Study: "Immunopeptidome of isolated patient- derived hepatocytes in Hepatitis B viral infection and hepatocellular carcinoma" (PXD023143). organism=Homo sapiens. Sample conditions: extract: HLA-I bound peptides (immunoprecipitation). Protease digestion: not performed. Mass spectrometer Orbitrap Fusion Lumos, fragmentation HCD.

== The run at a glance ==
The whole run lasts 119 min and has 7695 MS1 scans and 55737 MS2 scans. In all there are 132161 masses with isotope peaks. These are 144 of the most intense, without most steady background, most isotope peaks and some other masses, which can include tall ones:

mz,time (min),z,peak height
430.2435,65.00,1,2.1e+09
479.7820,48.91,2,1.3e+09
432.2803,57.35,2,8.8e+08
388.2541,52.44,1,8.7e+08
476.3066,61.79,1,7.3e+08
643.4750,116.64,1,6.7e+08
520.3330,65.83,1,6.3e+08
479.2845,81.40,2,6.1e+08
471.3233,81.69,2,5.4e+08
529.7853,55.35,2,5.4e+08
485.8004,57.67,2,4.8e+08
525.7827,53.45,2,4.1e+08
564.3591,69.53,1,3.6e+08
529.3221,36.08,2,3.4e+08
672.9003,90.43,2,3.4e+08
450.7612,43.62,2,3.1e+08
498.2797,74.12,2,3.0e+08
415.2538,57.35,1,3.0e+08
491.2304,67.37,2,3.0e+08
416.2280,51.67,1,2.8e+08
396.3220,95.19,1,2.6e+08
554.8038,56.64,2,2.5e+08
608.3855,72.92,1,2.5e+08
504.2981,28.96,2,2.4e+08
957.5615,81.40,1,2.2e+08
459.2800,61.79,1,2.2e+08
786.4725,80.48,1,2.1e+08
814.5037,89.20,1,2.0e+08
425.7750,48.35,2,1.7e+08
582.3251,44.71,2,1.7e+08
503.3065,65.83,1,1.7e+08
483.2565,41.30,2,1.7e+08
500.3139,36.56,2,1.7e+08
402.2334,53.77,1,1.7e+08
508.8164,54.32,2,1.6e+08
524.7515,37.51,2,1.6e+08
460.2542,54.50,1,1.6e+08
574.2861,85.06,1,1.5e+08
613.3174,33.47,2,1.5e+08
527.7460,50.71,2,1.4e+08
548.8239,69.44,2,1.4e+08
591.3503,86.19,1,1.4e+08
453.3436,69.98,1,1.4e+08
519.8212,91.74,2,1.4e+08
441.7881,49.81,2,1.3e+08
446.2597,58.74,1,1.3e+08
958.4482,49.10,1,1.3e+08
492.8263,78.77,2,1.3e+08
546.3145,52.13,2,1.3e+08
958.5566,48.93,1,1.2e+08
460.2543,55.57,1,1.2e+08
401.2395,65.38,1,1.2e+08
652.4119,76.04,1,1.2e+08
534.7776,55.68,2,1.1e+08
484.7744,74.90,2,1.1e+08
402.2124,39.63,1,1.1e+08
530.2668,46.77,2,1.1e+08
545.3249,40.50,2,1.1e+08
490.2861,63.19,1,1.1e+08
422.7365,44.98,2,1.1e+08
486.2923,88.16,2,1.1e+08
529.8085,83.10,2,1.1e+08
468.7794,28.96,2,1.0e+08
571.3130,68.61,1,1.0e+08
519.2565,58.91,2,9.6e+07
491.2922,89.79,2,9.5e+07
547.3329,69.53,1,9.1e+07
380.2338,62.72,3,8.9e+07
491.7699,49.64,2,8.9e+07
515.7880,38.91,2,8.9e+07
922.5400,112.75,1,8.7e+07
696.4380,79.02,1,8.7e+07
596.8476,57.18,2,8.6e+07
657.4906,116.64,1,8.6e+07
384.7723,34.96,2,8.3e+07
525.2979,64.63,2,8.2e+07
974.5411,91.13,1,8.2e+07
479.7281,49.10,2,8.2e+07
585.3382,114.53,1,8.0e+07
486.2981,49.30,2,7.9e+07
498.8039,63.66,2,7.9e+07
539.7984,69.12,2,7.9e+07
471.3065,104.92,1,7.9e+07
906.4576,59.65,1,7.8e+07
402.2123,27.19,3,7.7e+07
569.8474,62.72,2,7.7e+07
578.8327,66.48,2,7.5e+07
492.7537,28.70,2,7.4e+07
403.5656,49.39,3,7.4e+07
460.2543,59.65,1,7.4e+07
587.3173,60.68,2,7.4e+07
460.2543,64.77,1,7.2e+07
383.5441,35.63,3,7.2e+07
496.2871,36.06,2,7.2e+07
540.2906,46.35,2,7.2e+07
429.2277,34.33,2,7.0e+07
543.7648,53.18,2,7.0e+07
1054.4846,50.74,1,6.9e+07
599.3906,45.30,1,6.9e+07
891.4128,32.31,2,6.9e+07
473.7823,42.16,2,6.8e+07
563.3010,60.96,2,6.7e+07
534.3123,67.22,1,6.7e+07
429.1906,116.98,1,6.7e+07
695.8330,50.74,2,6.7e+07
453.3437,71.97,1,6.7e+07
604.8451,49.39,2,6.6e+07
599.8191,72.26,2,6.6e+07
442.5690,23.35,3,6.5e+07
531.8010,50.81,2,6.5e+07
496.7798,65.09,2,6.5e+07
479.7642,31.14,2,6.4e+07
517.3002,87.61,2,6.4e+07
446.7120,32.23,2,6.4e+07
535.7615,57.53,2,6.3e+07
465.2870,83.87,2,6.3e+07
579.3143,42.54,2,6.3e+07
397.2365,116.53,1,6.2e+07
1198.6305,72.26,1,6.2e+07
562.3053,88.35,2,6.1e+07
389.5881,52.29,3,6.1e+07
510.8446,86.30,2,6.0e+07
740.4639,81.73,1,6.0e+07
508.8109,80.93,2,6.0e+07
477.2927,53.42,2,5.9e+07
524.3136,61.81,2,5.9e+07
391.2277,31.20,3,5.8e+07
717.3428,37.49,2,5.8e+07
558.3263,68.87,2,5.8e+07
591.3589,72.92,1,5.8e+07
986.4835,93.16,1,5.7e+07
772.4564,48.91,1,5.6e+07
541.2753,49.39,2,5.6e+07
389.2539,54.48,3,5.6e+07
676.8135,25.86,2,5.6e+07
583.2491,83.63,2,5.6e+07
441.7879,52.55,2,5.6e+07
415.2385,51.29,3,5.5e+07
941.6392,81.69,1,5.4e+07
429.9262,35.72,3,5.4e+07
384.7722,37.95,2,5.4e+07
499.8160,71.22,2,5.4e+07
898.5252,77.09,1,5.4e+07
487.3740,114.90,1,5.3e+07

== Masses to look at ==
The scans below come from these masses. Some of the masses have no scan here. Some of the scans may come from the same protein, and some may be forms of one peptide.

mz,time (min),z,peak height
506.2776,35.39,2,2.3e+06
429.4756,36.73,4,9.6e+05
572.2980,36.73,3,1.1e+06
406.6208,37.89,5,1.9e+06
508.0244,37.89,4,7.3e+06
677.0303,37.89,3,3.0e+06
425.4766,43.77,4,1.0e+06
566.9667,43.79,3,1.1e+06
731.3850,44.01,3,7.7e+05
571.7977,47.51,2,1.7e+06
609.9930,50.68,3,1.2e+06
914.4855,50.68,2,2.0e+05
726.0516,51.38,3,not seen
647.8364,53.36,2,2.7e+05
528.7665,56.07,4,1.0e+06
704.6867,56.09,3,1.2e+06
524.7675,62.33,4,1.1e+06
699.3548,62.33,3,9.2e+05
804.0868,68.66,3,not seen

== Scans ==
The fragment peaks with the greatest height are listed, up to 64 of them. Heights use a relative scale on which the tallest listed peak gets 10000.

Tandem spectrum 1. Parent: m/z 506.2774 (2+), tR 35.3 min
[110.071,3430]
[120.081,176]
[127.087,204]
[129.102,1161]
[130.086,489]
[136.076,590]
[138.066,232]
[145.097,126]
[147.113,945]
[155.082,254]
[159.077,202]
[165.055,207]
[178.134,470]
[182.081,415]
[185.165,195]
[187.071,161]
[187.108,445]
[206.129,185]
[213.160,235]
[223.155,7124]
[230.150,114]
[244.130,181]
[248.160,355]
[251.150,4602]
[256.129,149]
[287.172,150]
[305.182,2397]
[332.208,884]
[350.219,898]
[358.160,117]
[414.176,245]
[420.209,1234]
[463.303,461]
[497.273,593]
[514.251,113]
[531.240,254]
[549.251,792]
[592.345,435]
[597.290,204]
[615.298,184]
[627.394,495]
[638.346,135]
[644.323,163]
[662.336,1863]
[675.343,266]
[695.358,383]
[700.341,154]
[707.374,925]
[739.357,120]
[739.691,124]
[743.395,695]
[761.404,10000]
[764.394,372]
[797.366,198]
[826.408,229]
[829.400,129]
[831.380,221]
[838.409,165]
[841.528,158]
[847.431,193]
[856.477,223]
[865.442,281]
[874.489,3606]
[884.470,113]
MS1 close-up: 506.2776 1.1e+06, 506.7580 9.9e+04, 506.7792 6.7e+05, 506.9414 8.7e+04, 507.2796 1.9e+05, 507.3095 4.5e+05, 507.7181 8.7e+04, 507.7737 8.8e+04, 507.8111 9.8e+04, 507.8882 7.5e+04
Top hit: HIVLEDGTK
Estimated probability: 0.99
Could also be: -
From: Carbamoyl-phosphate synthase [ammonia], mitochondrial (CPS1, P31327)
Labelled peaks: [(147.11, "y1"), (248.16, "y2"), (305.18, "y3"), (420.21, "y4"), (549.25, "y5"), (662.34, "y6"), (761.40, "y7"), (874.49, "y8"), (251.15, "b2"), (350.22, "b3"), (463.30, "b4"), (592.35, "b5"), (707.37, "b6"), (764.39, "b7"), (865.44, "b8"), (129.10, "y1-H2O"), (130.09, "y1-NH3"), (230.15, "y2-H2O"), (287.17, "y3-H2O"), (531.24, "y5-H2O"), (644.32, "y6-H2O"), (743.40, "y7-H2O"), (856.48, "y8-H2O"), (332.21, "b3-H2O"), (847.43, "b8-H2O"), (223.16, "a2"), (497.27, "parent-H2O^2"), (159.08, "internal-GT"), (185.17, "internal-IV-CO"), (213.16, "internal-IV"), (358.16, "internal-LED"), (110.07, "imm H")]

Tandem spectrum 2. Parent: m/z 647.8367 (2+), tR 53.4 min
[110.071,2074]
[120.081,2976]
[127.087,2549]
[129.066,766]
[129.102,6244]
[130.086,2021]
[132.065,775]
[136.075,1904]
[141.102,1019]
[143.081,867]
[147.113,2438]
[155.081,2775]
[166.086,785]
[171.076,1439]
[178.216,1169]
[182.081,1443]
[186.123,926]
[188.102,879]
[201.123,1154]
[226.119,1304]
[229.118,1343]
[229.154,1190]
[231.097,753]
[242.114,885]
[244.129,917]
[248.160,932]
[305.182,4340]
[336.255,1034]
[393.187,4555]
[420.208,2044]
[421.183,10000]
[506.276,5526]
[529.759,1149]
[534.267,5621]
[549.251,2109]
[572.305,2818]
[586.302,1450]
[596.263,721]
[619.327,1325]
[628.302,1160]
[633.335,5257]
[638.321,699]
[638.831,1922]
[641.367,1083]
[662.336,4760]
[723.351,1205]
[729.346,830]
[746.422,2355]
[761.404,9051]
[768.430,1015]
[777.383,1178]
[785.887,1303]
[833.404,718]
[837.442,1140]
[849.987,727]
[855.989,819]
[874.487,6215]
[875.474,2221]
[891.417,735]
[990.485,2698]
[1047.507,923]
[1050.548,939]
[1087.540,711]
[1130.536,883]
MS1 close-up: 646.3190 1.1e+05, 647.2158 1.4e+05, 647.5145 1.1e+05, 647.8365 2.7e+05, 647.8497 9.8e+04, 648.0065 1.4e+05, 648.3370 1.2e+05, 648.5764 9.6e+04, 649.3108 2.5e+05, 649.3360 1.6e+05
Against scan 1, the neutral mass is about 283.12 Da heavier. Shared peaks include scan 1's y1, y2, y3, y4, y5, y6, y7 and y8. Moved by the same mass: that scan's b2 to 534.27 (b5 here), b3 to 633.34 (b6 here), b4 to 746.42 (b7 here), b6 to 990.49 (b9 here), b7 to 1047.51 (b10 here).
Top hit: [-17.0265]-QTAHIVLEDGTK
Estimated probability: 0.99
Could also be: -
From: Carbamoyl-phosphate synthase [ammonia], mitochondrial (CPS1, P31327)
Labelled peaks: [(147.11, "y1"), (248.16, "y2"), (305.18, "y3"), (420.21, "y4"), (549.25, "y5"), (662.34, "y6"), (761.40, "y7"), (874.49, "y8"), (506.28, "y9^2"), (421.18, "b4"), (534.27, "b5"), (633.34, "b6"), (746.42, "b7"), (990.49, "b9"), (1047.51, "b10"), (129.10, "y1-H2O"), (130.09, "y1-NH3"), (1130.54, "b11-H2O"), (393.19, "a4"), (638.83, "parent-H2O^2"), (110.07, "imm H")]

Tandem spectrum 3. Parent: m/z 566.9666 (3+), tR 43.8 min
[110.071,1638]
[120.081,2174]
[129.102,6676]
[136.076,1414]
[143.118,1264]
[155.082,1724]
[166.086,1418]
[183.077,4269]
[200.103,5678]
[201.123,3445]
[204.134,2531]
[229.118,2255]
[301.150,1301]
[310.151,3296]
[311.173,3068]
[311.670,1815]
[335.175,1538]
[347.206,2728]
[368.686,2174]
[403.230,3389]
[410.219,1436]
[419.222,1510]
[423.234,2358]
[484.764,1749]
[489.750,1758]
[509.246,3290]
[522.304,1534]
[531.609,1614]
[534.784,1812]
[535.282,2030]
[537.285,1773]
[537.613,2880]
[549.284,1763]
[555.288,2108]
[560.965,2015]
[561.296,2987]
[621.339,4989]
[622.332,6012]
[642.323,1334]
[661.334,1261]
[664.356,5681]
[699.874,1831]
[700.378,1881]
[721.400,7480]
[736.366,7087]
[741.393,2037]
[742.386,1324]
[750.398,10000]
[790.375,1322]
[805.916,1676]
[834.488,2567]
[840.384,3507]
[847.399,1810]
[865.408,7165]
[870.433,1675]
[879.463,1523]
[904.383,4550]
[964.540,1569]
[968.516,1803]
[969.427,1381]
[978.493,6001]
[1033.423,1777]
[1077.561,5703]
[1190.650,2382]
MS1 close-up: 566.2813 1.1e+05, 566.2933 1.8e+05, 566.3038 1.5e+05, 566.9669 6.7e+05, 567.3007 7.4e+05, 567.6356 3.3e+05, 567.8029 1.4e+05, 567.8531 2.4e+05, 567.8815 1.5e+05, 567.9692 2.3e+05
Top hit: AQTAHIVLEDGTKMKG
Estimated probability: 0.99
Could also be: -
From: Carbamoyl-phosphate synthase [ammonia], mitochondrial (CPS1, P31327)
Labelled peaks: [(204.13, "y2"), (335.18, "y3"), (621.34, "y6"), (311.17, "y6^2"), (736.37, "y7"), (368.69, "y7^2"), (865.41, "y8"), (978.49, "y9"), (489.75, "y9^2"), (1077.56, "y10"), (1190.65, "y11"), (664.36, "y12^2"), (699.87, "y13^2"), (750.40, "y14^2"), (200.10, "b2"), (301.15, "b3"), (509.25, "b5"), (622.33, "b6"), (311.67, "b6^2"), (721.40, "b7"), (834.49, "b8"), (847.40, "y8-H2O"), (741.39, "y14-H2O^2"), (805.92, "y15-NH3^2"), (183.08, "b2-NH3"), (560.97, "parent-H2O^3"), (561.30, "parent-NH3^3"), (310.15, "internal-TAH"), (423.23, "internal-TAHI"), (110.07, "imm H"), (700.38, "y13^2 M+1")]

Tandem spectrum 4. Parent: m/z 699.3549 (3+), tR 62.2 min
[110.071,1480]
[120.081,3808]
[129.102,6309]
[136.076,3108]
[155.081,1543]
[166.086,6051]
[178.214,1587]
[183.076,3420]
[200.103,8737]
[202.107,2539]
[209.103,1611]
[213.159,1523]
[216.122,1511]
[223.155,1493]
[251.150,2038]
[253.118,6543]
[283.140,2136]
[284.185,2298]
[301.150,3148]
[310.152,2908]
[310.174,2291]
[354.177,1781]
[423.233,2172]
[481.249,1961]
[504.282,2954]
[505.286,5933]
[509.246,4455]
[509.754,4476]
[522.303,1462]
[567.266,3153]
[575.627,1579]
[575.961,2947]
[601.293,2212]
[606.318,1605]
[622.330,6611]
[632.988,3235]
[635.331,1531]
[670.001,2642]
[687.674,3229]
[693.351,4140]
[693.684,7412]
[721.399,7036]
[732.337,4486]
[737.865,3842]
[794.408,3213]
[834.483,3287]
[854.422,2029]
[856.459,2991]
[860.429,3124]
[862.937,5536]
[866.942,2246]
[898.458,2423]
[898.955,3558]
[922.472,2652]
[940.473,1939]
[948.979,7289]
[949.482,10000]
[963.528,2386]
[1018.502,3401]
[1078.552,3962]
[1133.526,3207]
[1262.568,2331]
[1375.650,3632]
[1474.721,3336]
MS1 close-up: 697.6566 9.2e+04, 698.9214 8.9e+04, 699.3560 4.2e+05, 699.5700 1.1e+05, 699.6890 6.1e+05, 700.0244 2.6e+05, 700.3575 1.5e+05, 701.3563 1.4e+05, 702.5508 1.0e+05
Relative to scan 3, this peptide measures about 397.16 Da heavier. Shared peaks include that scan's b2, b3, b5, b6, b7 and b8. Moved by the same mass, divided by the ion's charge: scan 3's y2 to 601.29 (y5 here), y3 to 732.34 (y6 here), y6 to 1018.50 (y9 here), y6^2 to 509.75 (y9^2 here), y7 to 1133.53 (y10 here).
Top hit: AQTAHIVLEDGTKMKGYSF
Estimated probability: 0.99
Could also be: -
From: Carbamoyl-phosphate synthase [ammonia], mitochondrial (CPS1, P31327)
Labelled peaks: [(166.09, "y1"), (253.12, "y2"), (601.29, "y5"), (732.34, "y6"), (860.43, "y7"), (1018.50, "y9"), (509.75, "y9^2"), (1133.53, "y10"), (567.27, "y10^2"), (1262.57, "y11"), (1375.65, "y12"), (1474.72, "y13"), (737.87, "y13^2"), (794.41, "y14^2"), (862.94, "y15^2"), (898.46, "y16^2"), (948.98, "y17^2"), (632.99, "y17^3"), (200.10, "b2"), (301.15, "b3"), (509.25, "b5"), (622.33, "b6"), (721.40, "b7"), (834.48, "b8"), (963.53, "b9"), (1078.55, "b10"), (922.47, "b17^2"), (854.42, "y15-NH3^2"), (940.47, "y17-NH3^2"), (183.08, "b2-NH3"), (283.14, "b3-H2O"), (354.18, "b4-H2O"), (481.25, "a5"), (693.35, "parent-H2O^3"), (693.68, "parent-NH3^3"), (209.10, "internal-AH"), (213.16, "internal-IV"), (223.16, "internal-HI-CO"), (251.15, "internal-HI"), (310.15, "internal-TAH"), (423.23, "internal-TAHI"), (110.07, "imm H"), (120.08, "imm F"), (136.08, "imm Y"), (898.96, "y16^2 M+1"), (949.48, "y17^2 M+1")]

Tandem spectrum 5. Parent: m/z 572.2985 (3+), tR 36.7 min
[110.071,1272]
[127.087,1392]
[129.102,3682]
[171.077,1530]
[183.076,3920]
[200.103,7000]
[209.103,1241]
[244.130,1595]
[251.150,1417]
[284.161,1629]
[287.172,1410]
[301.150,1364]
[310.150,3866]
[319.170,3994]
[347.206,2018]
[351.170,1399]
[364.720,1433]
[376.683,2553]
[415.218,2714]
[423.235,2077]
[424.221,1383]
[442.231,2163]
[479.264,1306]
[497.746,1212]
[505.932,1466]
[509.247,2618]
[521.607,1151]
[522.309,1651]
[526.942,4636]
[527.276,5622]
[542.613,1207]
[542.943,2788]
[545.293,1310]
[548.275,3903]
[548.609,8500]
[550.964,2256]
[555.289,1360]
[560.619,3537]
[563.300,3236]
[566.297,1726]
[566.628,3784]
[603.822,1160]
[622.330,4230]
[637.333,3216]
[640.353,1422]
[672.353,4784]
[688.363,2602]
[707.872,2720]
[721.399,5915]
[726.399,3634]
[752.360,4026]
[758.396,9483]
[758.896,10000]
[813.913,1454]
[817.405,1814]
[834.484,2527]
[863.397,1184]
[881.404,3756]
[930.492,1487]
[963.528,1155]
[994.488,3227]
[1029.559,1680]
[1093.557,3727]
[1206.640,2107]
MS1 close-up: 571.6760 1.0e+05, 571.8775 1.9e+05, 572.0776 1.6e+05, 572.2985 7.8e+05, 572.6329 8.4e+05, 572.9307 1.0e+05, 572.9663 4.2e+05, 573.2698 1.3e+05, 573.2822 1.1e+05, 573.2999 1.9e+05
Against scan 3, the neutral mass is about 16.00 Da heavier. The peaks in common include that scan's b2, b3, b5, b6, b7 and b8. Moved by the same mass, divided by the ion's charge: scan 3's y3 to 351.17, y6 to 637.33, y6^2 to 319.17, y7 to 752.36, y7^2 to 376.68.
Top hit: AQTAHIVLEDGTKM[+15.9949]KG
Estimated probability: 0.99
Could also be: -
From: Carbamoyl-phosphate synthase [ammonia], mitochondrial (CPS1, P31327)
Labelled peaks: [(351.17, "y3"), (479.26, "y4"), (637.33, "y6"), (319.17, "y6^2"), (752.36, "y7"), (376.68, "y7^2"), (881.40, "y8"), (994.49, "y9"), (497.75, "y9^2"), (1093.56, "y10"), (1206.64, "y11"), (603.82, "y11^2"), (672.35, "y12^2"), (707.87, "y13^2"), (758.40, "y14^2"), (505.93, "y14^3"), (200.10, "b2"), (301.15, "b3"), (509.25, "b5"), (622.33, "b6"), (721.40, "b7"), (834.48, "b8"), (963.53, "b9"), (287.17, "y3-CH4SO"), (688.36, "y7-CH4SO"), (817.41, "y8-CH4SO"), (863.40, "y8-H2O"), (930.49, "y9-CH4SO"), (1029.56, "y10-CH4SO"), (640.35, "y12-CH4SO^2"), (726.40, "y14-CH4SO^2"), (813.91, "y15-NH3^2"), (183.08, "b2-NH3"), (550.96, "parent-CH4SO^3"), (566.30, "parent-H2O^3"), (566.63, "parent-NH3^3"), (209.10, "internal-AH"), (251.15, "internal-HI"), (310.15, "internal-TAH"), (423.24, "internal-TAHI"), (110.07, "imm H"), (758.90, "y14^2 M+1")]

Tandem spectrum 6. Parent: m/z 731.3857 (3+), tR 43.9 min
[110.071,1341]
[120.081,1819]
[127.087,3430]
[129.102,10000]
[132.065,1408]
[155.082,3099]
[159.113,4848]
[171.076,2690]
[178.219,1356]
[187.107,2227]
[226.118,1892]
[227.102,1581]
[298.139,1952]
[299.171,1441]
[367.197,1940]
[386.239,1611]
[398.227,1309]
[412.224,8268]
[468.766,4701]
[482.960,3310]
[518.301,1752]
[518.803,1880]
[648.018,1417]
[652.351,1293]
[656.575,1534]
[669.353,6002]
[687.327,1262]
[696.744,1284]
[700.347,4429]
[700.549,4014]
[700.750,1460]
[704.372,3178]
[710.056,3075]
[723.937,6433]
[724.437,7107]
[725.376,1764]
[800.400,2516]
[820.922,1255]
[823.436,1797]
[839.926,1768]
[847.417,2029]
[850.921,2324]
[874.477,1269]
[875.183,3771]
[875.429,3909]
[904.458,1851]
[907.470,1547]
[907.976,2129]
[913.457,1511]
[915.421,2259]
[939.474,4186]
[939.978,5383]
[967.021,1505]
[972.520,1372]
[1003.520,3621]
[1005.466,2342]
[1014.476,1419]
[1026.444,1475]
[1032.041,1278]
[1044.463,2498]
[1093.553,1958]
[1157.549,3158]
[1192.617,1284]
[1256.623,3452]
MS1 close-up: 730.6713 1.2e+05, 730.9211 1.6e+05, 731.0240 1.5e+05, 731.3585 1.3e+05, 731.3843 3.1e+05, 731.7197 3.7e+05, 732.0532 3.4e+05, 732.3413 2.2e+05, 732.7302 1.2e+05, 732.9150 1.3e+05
Top hit: SVKAQTAHIVLEDGTKM[+15.9949]KGY
Estimated probability: 0.99
Could also be: -
From: Carbamoyl-phosphate synthase [ammonia], mitochondrial (CPS1, P31327)
Labelled peaks: [(367.20, "y3"), (800.40, "y7"), (915.42, "y8"), (1044.46, "y9"), (1157.55, "y10"), (1256.62, "y11"), (839.93, "y15^2"), (939.47, "y17^2"), (1003.52, "y18^2"), (187.11, "b2"), (386.24, "b4"), (823.44, "b8"), (412.22, "b8^2"), (468.77, "b9^2"), (518.30, "b10^2"), (1093.55, "y10-CH4SO"), (1192.62, "y11-CH4SO"), (907.47, "y17-CH4SO^2"), (299.17, "b6-H2O^2"), (669.35, "b7-NH3"), (159.11, "a2"), (110.07, "imm H"), (518.80, "b10^2 M+1"), (907.98, "y17-CH4SO^2 M+1"), (939.98, "y17^2 M+1")]

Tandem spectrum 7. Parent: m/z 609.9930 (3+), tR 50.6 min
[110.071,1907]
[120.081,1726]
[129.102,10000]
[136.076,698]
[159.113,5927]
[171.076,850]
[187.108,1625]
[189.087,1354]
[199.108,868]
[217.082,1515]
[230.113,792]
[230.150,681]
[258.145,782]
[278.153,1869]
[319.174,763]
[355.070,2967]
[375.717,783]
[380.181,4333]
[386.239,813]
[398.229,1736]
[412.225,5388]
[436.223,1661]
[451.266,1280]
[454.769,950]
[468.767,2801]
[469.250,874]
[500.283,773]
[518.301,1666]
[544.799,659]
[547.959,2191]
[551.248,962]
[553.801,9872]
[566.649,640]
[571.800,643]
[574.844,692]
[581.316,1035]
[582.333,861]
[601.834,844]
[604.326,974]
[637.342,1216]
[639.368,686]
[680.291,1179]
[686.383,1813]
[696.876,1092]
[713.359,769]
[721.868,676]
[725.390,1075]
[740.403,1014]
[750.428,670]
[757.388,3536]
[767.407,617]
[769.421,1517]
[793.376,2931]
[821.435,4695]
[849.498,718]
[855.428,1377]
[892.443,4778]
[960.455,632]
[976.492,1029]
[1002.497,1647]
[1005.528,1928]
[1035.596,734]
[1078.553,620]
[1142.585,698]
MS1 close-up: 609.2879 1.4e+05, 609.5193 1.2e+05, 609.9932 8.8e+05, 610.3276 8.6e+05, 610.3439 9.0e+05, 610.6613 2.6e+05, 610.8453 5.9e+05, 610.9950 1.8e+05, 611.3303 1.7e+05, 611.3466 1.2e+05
Compared with scan 6, the neutral mass is about 364.18 Da lighter. Recurring here: that scan's b2, b4, b8^2, b9^2 and b10^2. Moved by the same mass: scan 6's y7 to 436.22 (y4 here), y8 to 551.25 (y5 here), y9 to 680.29 (y6 here), y10 to 793.38 (y7 here), y11 to 892.44 (y8 here).
Top hit: SVKAQTAHIVLEDGTKM
Estimated probability: 0.99
Could also be: -
From: Carbamoyl-phosphate synthase [ammonia], mitochondrial (CPS1, P31327)
Labelled peaks: [(278.15, "y2"), (436.22, "y4"), (551.25, "y5"), (680.29, "y6"), (793.38, "y7"), (892.44, "y8"), (1005.53, "y9"), (1142.59, "y10"), (571.80, "y10^2"), (721.87, "y13^2"), (757.39, "y14^2"), (821.44, "y15^2"), (547.96, "y15^3"), (187.11, "b2"), (386.24, "b4"), (686.38, "b7"), (412.23, "b8^2"), (468.77, "b9^2"), (1035.60, "b10"), (518.30, "b10^2"), (574.84, "b11^2"), (639.37, "b12^2"), (696.88, "b13^2"), (725.39, "b14^2"), (713.36, "y13-NH3^2"), (159.11, "a2"), (230.11, "internal-QT"), (230.15, "internal-TK"), (110.07, "imm H")]

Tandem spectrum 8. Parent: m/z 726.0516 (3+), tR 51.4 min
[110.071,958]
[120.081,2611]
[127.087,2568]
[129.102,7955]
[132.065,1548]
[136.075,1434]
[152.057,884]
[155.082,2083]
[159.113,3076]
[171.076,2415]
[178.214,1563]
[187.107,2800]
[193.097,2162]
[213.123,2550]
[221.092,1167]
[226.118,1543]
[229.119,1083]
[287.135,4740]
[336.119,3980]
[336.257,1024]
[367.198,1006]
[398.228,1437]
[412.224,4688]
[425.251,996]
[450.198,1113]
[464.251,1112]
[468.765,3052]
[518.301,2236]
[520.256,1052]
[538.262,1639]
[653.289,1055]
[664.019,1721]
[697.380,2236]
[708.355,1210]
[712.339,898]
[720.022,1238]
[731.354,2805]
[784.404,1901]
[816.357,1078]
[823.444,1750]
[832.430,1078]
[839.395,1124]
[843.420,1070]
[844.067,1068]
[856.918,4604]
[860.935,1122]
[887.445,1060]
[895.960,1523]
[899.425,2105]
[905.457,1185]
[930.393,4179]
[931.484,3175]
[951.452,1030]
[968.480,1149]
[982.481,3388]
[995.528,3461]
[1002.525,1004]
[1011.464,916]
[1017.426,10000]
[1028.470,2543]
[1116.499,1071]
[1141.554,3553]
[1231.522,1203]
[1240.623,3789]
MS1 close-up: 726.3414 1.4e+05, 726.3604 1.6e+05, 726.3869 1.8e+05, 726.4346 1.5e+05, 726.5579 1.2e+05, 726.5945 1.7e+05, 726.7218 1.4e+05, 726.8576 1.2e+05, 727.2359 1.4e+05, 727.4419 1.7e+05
Against scan 6, the neutral mass is about 16.00 Da lighter. The peaks in common include that scan's b2, b8, b8^2, b9^2, b10^2 and y3. Moved by the same mass: that scan's y7 to 784.40, y8 to 899.43, y9 to 1028.47, y10 to 1141.55, y11 to 1240.62.
Top hit: SVKAQTAHIVLEDGTKMKGY
Estimated probability: 0.99
Could also be: -
From: Carbamoyl-phosphate synthase [ammonia], mitochondrial (CPS1, P31327)
Labelled peaks: [(367.20, "y3"), (784.40, "y7"), (899.43, "y8"), (1028.47, "y9"), (1141.55, "y10"), (1240.62, "y11"), (895.96, "y16^2"), (931.48, "y17^2"), (995.53, "y18^2"), (664.02, "y18^3"), (187.11, "b2"), (823.44, "b8"), (412.22, "b8^2"), (468.77, "b9^2"), (518.30, "b10^2"), (221.09, "y2-H2O"), (887.45, "y16-NH3^2"), (159.11, "a2"), (110.07, "imm H"), (136.08, "imm Y")]

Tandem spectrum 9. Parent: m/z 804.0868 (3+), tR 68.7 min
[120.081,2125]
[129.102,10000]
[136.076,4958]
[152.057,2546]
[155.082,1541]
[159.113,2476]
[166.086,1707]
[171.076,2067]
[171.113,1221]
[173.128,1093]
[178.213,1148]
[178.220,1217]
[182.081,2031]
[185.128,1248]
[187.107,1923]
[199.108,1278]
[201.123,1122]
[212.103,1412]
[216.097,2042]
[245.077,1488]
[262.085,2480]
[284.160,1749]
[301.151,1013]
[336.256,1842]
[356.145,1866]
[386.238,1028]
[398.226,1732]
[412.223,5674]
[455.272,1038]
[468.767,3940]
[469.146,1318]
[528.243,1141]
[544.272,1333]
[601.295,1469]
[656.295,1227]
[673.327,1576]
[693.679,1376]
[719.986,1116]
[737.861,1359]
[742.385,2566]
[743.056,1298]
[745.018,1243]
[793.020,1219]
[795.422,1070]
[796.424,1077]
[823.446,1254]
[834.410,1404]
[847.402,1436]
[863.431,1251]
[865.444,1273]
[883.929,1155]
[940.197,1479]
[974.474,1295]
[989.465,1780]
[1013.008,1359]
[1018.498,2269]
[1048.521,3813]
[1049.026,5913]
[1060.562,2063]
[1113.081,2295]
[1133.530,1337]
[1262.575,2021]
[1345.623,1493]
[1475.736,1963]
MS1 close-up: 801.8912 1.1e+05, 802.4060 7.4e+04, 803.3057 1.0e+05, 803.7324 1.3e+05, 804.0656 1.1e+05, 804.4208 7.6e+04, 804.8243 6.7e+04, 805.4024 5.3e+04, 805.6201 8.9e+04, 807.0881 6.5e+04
Compared with scan 8, this peptide measures about 234.11 Da heavier. The peaks in common include scan 8's b2, b8, b8^2 and b9^2. Moved by the same mass, divided by the ion's charge: that scan's y3 to 601.30 (y5 here), y7 to 1018.50 (y9 here), y8 to 1133.53 (y10 here), y9 to 1262.58 (y11 here), y16^2 to 1013.01 (y18^2 here).
Top hit: SVKAQTAHIVLEDGTKMKGYSF
Estimated probability: 0.90
Could also be: -
From: Carbamoyl-phosphate synthase [ammonia], mitochondrial (CPS1, P31327)
Labelled peaks: [(166.09, "y1"), (601.30, "y5"), (301.15, "y5^2"), (1018.50, "y9"), (1133.53, "y10"), (1262.58, "y11"), (737.86, "y13^2"), (1013.01, "y18^2"), (1048.52, "y19^2"), (187.11, "b2"), (386.24, "b4"), (823.45, "b8"), (412.22, "b8^2"), (468.77, "b9^2"), (159.11, "a2"), (120.08, "imm F"), (136.08, "imm Y"), (1049.03, "y19^2 M+1")]

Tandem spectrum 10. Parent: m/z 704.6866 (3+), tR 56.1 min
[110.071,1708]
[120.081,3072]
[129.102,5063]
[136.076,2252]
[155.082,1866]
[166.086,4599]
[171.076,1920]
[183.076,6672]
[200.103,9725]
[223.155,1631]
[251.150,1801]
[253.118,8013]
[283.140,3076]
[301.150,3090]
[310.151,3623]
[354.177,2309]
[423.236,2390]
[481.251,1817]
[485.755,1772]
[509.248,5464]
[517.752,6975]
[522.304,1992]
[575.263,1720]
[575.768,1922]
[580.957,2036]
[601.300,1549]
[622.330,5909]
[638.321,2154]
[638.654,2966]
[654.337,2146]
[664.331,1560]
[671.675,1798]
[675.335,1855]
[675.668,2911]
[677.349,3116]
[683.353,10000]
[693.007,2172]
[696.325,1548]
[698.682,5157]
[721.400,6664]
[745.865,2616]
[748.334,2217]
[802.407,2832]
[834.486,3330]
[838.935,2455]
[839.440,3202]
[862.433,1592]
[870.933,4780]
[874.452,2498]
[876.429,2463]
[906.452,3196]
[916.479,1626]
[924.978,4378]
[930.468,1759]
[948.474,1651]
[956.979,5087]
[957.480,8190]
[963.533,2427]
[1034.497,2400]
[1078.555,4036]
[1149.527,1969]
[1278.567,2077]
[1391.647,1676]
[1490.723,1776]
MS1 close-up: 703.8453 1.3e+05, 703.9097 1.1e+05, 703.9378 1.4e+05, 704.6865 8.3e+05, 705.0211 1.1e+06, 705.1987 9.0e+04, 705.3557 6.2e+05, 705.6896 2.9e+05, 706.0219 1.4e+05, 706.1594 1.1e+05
Compared with scan 4, this peptide measures about 16.00 Da heavier. Recurring here: that scan's b6, b7, b8, b9, b10, y1, y2 and y5. Shifted by that mass, divided by the ion's charge: scan 4's b17^2 to 930.47, y6 to 748.33, y7 to 876.43, y9 to 1034.50, y9^2 to 517.75.
Top hit: AQTAHIVLEDGTKM[+15.9949]KGYSF
Estimated probability: 0.99
Could also be: -
From: Carbamoyl-phosphate synthase [ammonia], mitochondrial (CPS1, P31327)
Labelled peaks: [(166.09, "y1"), (253.12, "y2"), (601.30, "y5"), (748.33, "y6"), (876.43, "y7"), (1034.50, "y9"), (517.75, "y9^2"), (1149.53, "y10"), (575.26, "y10^2"), (1278.57, "y11"), (1391.65, "y12"), (696.33, "y12^2"), (1490.72, "y13"), (745.87, "y13^2"), (802.41, "y14^2"), (870.93, "y15^2"), (906.45, "y16^2"), (956.98, "y17^2"), (638.32, "y17^3"), (200.10, "b2"), (301.15, "b3"), (509.25, "b5"), (622.33, "b6"), (721.40, "b7"), (834.49, "b8"), (963.53, "b9"), (1078.56, "b10"), (930.47, "b17^2"), (485.76, "y9-CH4SO^2"), (664.33, "y12-CH4SO^2"), (838.94, "y15-CH4SO^2"), (874.45, "y16-CH4SO^2"), (924.98, "y17-CH4SO^2"), (948.47, "y17-NH3^2"), (183.08, "b2-NH3"), (283.14, "b3-H2O"), (354.18, "b4-H2O"), (481.25, "a5"), (683.35, "parent-CH4SO^3"), (698.68, "parent-H2O^3"), (223.16, "internal-HI-CO"), (251.15, "internal-HI"), (310.15, "internal-TAH"), (423.24, "internal-TAHI"), (110.07, "imm H"), (120.08, "imm F"), (136.08, "imm Y"), (575.77, "y10^2 M+1"), (638.65, "y17^3 M+1"), (839.44, "y15-CH4SO^2 M+1"), (957.48, "y17^2 M+1")]

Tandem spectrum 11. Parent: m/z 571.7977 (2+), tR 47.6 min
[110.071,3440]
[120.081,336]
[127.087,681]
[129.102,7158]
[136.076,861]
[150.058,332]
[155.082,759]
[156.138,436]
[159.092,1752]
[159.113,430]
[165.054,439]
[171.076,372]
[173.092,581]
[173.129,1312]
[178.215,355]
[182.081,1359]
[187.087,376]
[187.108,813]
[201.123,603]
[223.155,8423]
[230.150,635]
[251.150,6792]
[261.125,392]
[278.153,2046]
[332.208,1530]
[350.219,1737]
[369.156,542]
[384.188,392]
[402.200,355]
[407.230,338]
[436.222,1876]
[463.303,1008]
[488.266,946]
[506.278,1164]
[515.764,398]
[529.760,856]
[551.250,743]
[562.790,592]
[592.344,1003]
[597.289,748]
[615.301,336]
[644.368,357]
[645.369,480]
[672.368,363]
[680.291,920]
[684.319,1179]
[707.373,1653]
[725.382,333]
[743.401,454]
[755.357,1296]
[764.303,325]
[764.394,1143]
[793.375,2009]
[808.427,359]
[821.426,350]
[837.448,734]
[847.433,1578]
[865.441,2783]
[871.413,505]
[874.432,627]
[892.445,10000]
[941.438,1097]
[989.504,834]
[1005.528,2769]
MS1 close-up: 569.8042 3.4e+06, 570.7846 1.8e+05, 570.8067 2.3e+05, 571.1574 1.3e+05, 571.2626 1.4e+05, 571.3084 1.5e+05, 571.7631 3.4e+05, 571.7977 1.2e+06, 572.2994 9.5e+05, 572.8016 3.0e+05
Compared with scan 1, this peptide measures about 131.04 Da heavier. Shared peaks include scan 1's b2, b3, b4, b5, b6, b7 and b8. Moved by the same mass: scan 1's y1 to 278.15 (y2 here), y3 to 436.22 (y4 here), y4 to 551.25 (y5 here), y5 to 680.29 (y6 here), y6 to 793.38 (y7 here).
Top hit: HIVLEDGTKM
Estimated probability: 0.99
Could also be: -
From: Carbamoyl-phosphate synthase [ammonia], mitochondrial (CPS1, P31327)
Labelled peaks: [(150.06, "y1"), (278.15, "y2"), (436.22, "y4"), (551.25, "y5"), (680.29, "y6"), (793.38, "y7"), (892.45, "y8"), (1005.53, "y9"), (251.15, "b2"), (350.22, "b3"), (463.30, "b4"), (592.34, "b5"), (707.37, "b6"), (764.39, "b7"), (865.44, "b8"), (261.13, "y2-NH3"), (874.43, "y8-H2O"), (332.21, "b3-H2O"), (847.43, "b8-H2O"), (488.27, "b9-H2O^2"), (223.16, "a2"), (837.45, "a8"), (562.79, "parent-H2O^2"), (230.15, "internal-TK"), (402.20, "internal-DGTK"), (110.07, "imm H")]

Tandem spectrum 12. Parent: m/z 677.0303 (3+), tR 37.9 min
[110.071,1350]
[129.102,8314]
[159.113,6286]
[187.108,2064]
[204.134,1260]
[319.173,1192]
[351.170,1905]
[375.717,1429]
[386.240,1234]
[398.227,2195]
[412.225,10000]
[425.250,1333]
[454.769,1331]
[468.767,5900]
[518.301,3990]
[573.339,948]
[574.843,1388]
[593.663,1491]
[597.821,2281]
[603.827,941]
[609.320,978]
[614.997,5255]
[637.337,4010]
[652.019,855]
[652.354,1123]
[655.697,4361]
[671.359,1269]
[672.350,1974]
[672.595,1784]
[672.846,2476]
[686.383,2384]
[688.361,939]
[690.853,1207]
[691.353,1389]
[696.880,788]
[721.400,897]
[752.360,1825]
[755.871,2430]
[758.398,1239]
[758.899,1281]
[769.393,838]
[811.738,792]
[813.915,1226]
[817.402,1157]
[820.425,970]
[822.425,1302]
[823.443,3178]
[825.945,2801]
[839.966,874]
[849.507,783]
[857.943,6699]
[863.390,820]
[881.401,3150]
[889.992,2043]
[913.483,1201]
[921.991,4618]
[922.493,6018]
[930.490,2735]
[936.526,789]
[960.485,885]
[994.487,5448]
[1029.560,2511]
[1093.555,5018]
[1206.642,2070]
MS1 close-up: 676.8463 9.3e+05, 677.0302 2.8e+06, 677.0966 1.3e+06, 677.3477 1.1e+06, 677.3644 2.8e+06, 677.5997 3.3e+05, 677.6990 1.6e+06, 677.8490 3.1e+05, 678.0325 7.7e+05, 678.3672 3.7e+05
Relative to scan 6, this peptide measures about 163.07 Da lighter. The peaks in common include scan 6's b2, b4, b8, b8^2, b9^2 and b10^2. Shifted by that mass: scan 6's y3 to 204.13 (y2 here), y7 to 637.34 (y6 here), y8 to 752.36 (y7 here), y9 to 881.40 (y8 here), y10 to 994.49 (y9 here).
Top hit: SVKAQTAHIVLEDGTKM[+15.9949]KG
Estimated probability: 0.99
Could also be: -
From: Carbamoyl-phosphate synthase [ammonia], mitochondrial (CPS1, P31327)
Labelled peaks: [(204.13, "y2"), (351.17, "y3"), (637.34, "y6"), (319.17, "y6^2"), (752.36, "y7"), (881.40, "y8"), (994.49, "y9"), (1093.56, "y10"), (1206.64, "y11"), (603.83, "y11^2"), (672.35, "y12^2"), (758.40, "y14^2"), (822.43, "y15^2"), (857.94, "y16^2"), (921.99, "y17^2"), (615.00, "y17^3"), (187.11, "b2"), (386.24, "b4"), (686.38, "b7"), (823.44, "b8"), (412.23, "b8^2"), (936.53, "b9"), (468.77, "b9^2"), (518.30, "b10^2"), (574.84, "b11^2"), (696.88, "b13^2"), (839.97, "b16^2"), (913.48, "b17^2"), (573.34, "y6-CH4SO"), (817.40, "y8-CH4SO"), (863.39, "y8-H2O"), (930.49, "y9-CH4SO"), (1029.56, "y10-CH4SO"), (813.92, "y15-NH3^2"), (825.95, "y16-CH4SO^2"), (889.99, "y17-CH4SO^2"), (688.36, "b13-NH3^2"), (159.11, "a2"), (655.70, "parent-CH4SO^3"), (671.36, "parent-NH3^3"), (110.07, "imm H"), (672.85, "y12^2 M+1"), (758.90, "y14^2 M+1"), (922.49, "y17^2 M+1")]

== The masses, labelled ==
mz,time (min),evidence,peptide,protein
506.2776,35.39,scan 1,HIVLEDGTK,CPS1
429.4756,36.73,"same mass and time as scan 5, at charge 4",AQTAHIVLEDGTKM[+15.9949]KG,CPS1
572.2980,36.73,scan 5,AQTAHIVLEDGTKM[+15.9949]KG,CPS1
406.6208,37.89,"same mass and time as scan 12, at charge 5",SVKAQTAHIVLEDGTKM[+15.9949]KG,CPS1
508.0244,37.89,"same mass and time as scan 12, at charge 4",SVKAQTAHIVLEDGTKM[+15.9949]KG,CPS1
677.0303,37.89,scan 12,SVKAQTAHIVLEDGTKM[+15.9949]KG,CPS1
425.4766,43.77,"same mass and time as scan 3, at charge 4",AQTAHIVLEDGTKMKG,CPS1
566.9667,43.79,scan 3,AQTAHIVLEDGTKMKG,CPS1
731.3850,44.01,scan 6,SVKAQTAHIVLEDGTKM[+15.9949]KGY,CPS1
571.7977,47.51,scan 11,HIVLEDGTKM,CPS1
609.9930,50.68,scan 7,SVKAQTAHIVLEDGTKM,CPS1
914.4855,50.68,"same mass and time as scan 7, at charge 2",SVKAQTAHIVLEDGTKM,CPS1
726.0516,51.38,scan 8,SVKAQTAHIVLEDGTKMKGY,CPS1
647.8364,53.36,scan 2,[-17.0265]-QTAHIVLEDGTK,CPS1
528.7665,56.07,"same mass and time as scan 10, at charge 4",AQTAHIVLEDGTKM[+15.9949]KGYSF,CPS1
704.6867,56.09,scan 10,AQTAHIVLEDGTKM[+15.9949]KGYSF,CPS1
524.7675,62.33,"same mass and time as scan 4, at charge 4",AQTAHIVLEDGTKMKGYSF,CPS1
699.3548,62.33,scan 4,AQTAHIVLEDGTKMKGYSF,CPS1
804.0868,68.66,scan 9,SVKAQTAHIVLEDGTKMKGYSF,CPS1

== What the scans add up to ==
- Scans 1, 2, 3, 4, 5, 6, 7, 8, 9, 10, 11 and 12: 9 peptides of Carbamoyl-phosphate synthase [ammonia], mitochondrial (CPS1, P31327). These scans cover residues 40-61 of its 1500 residues.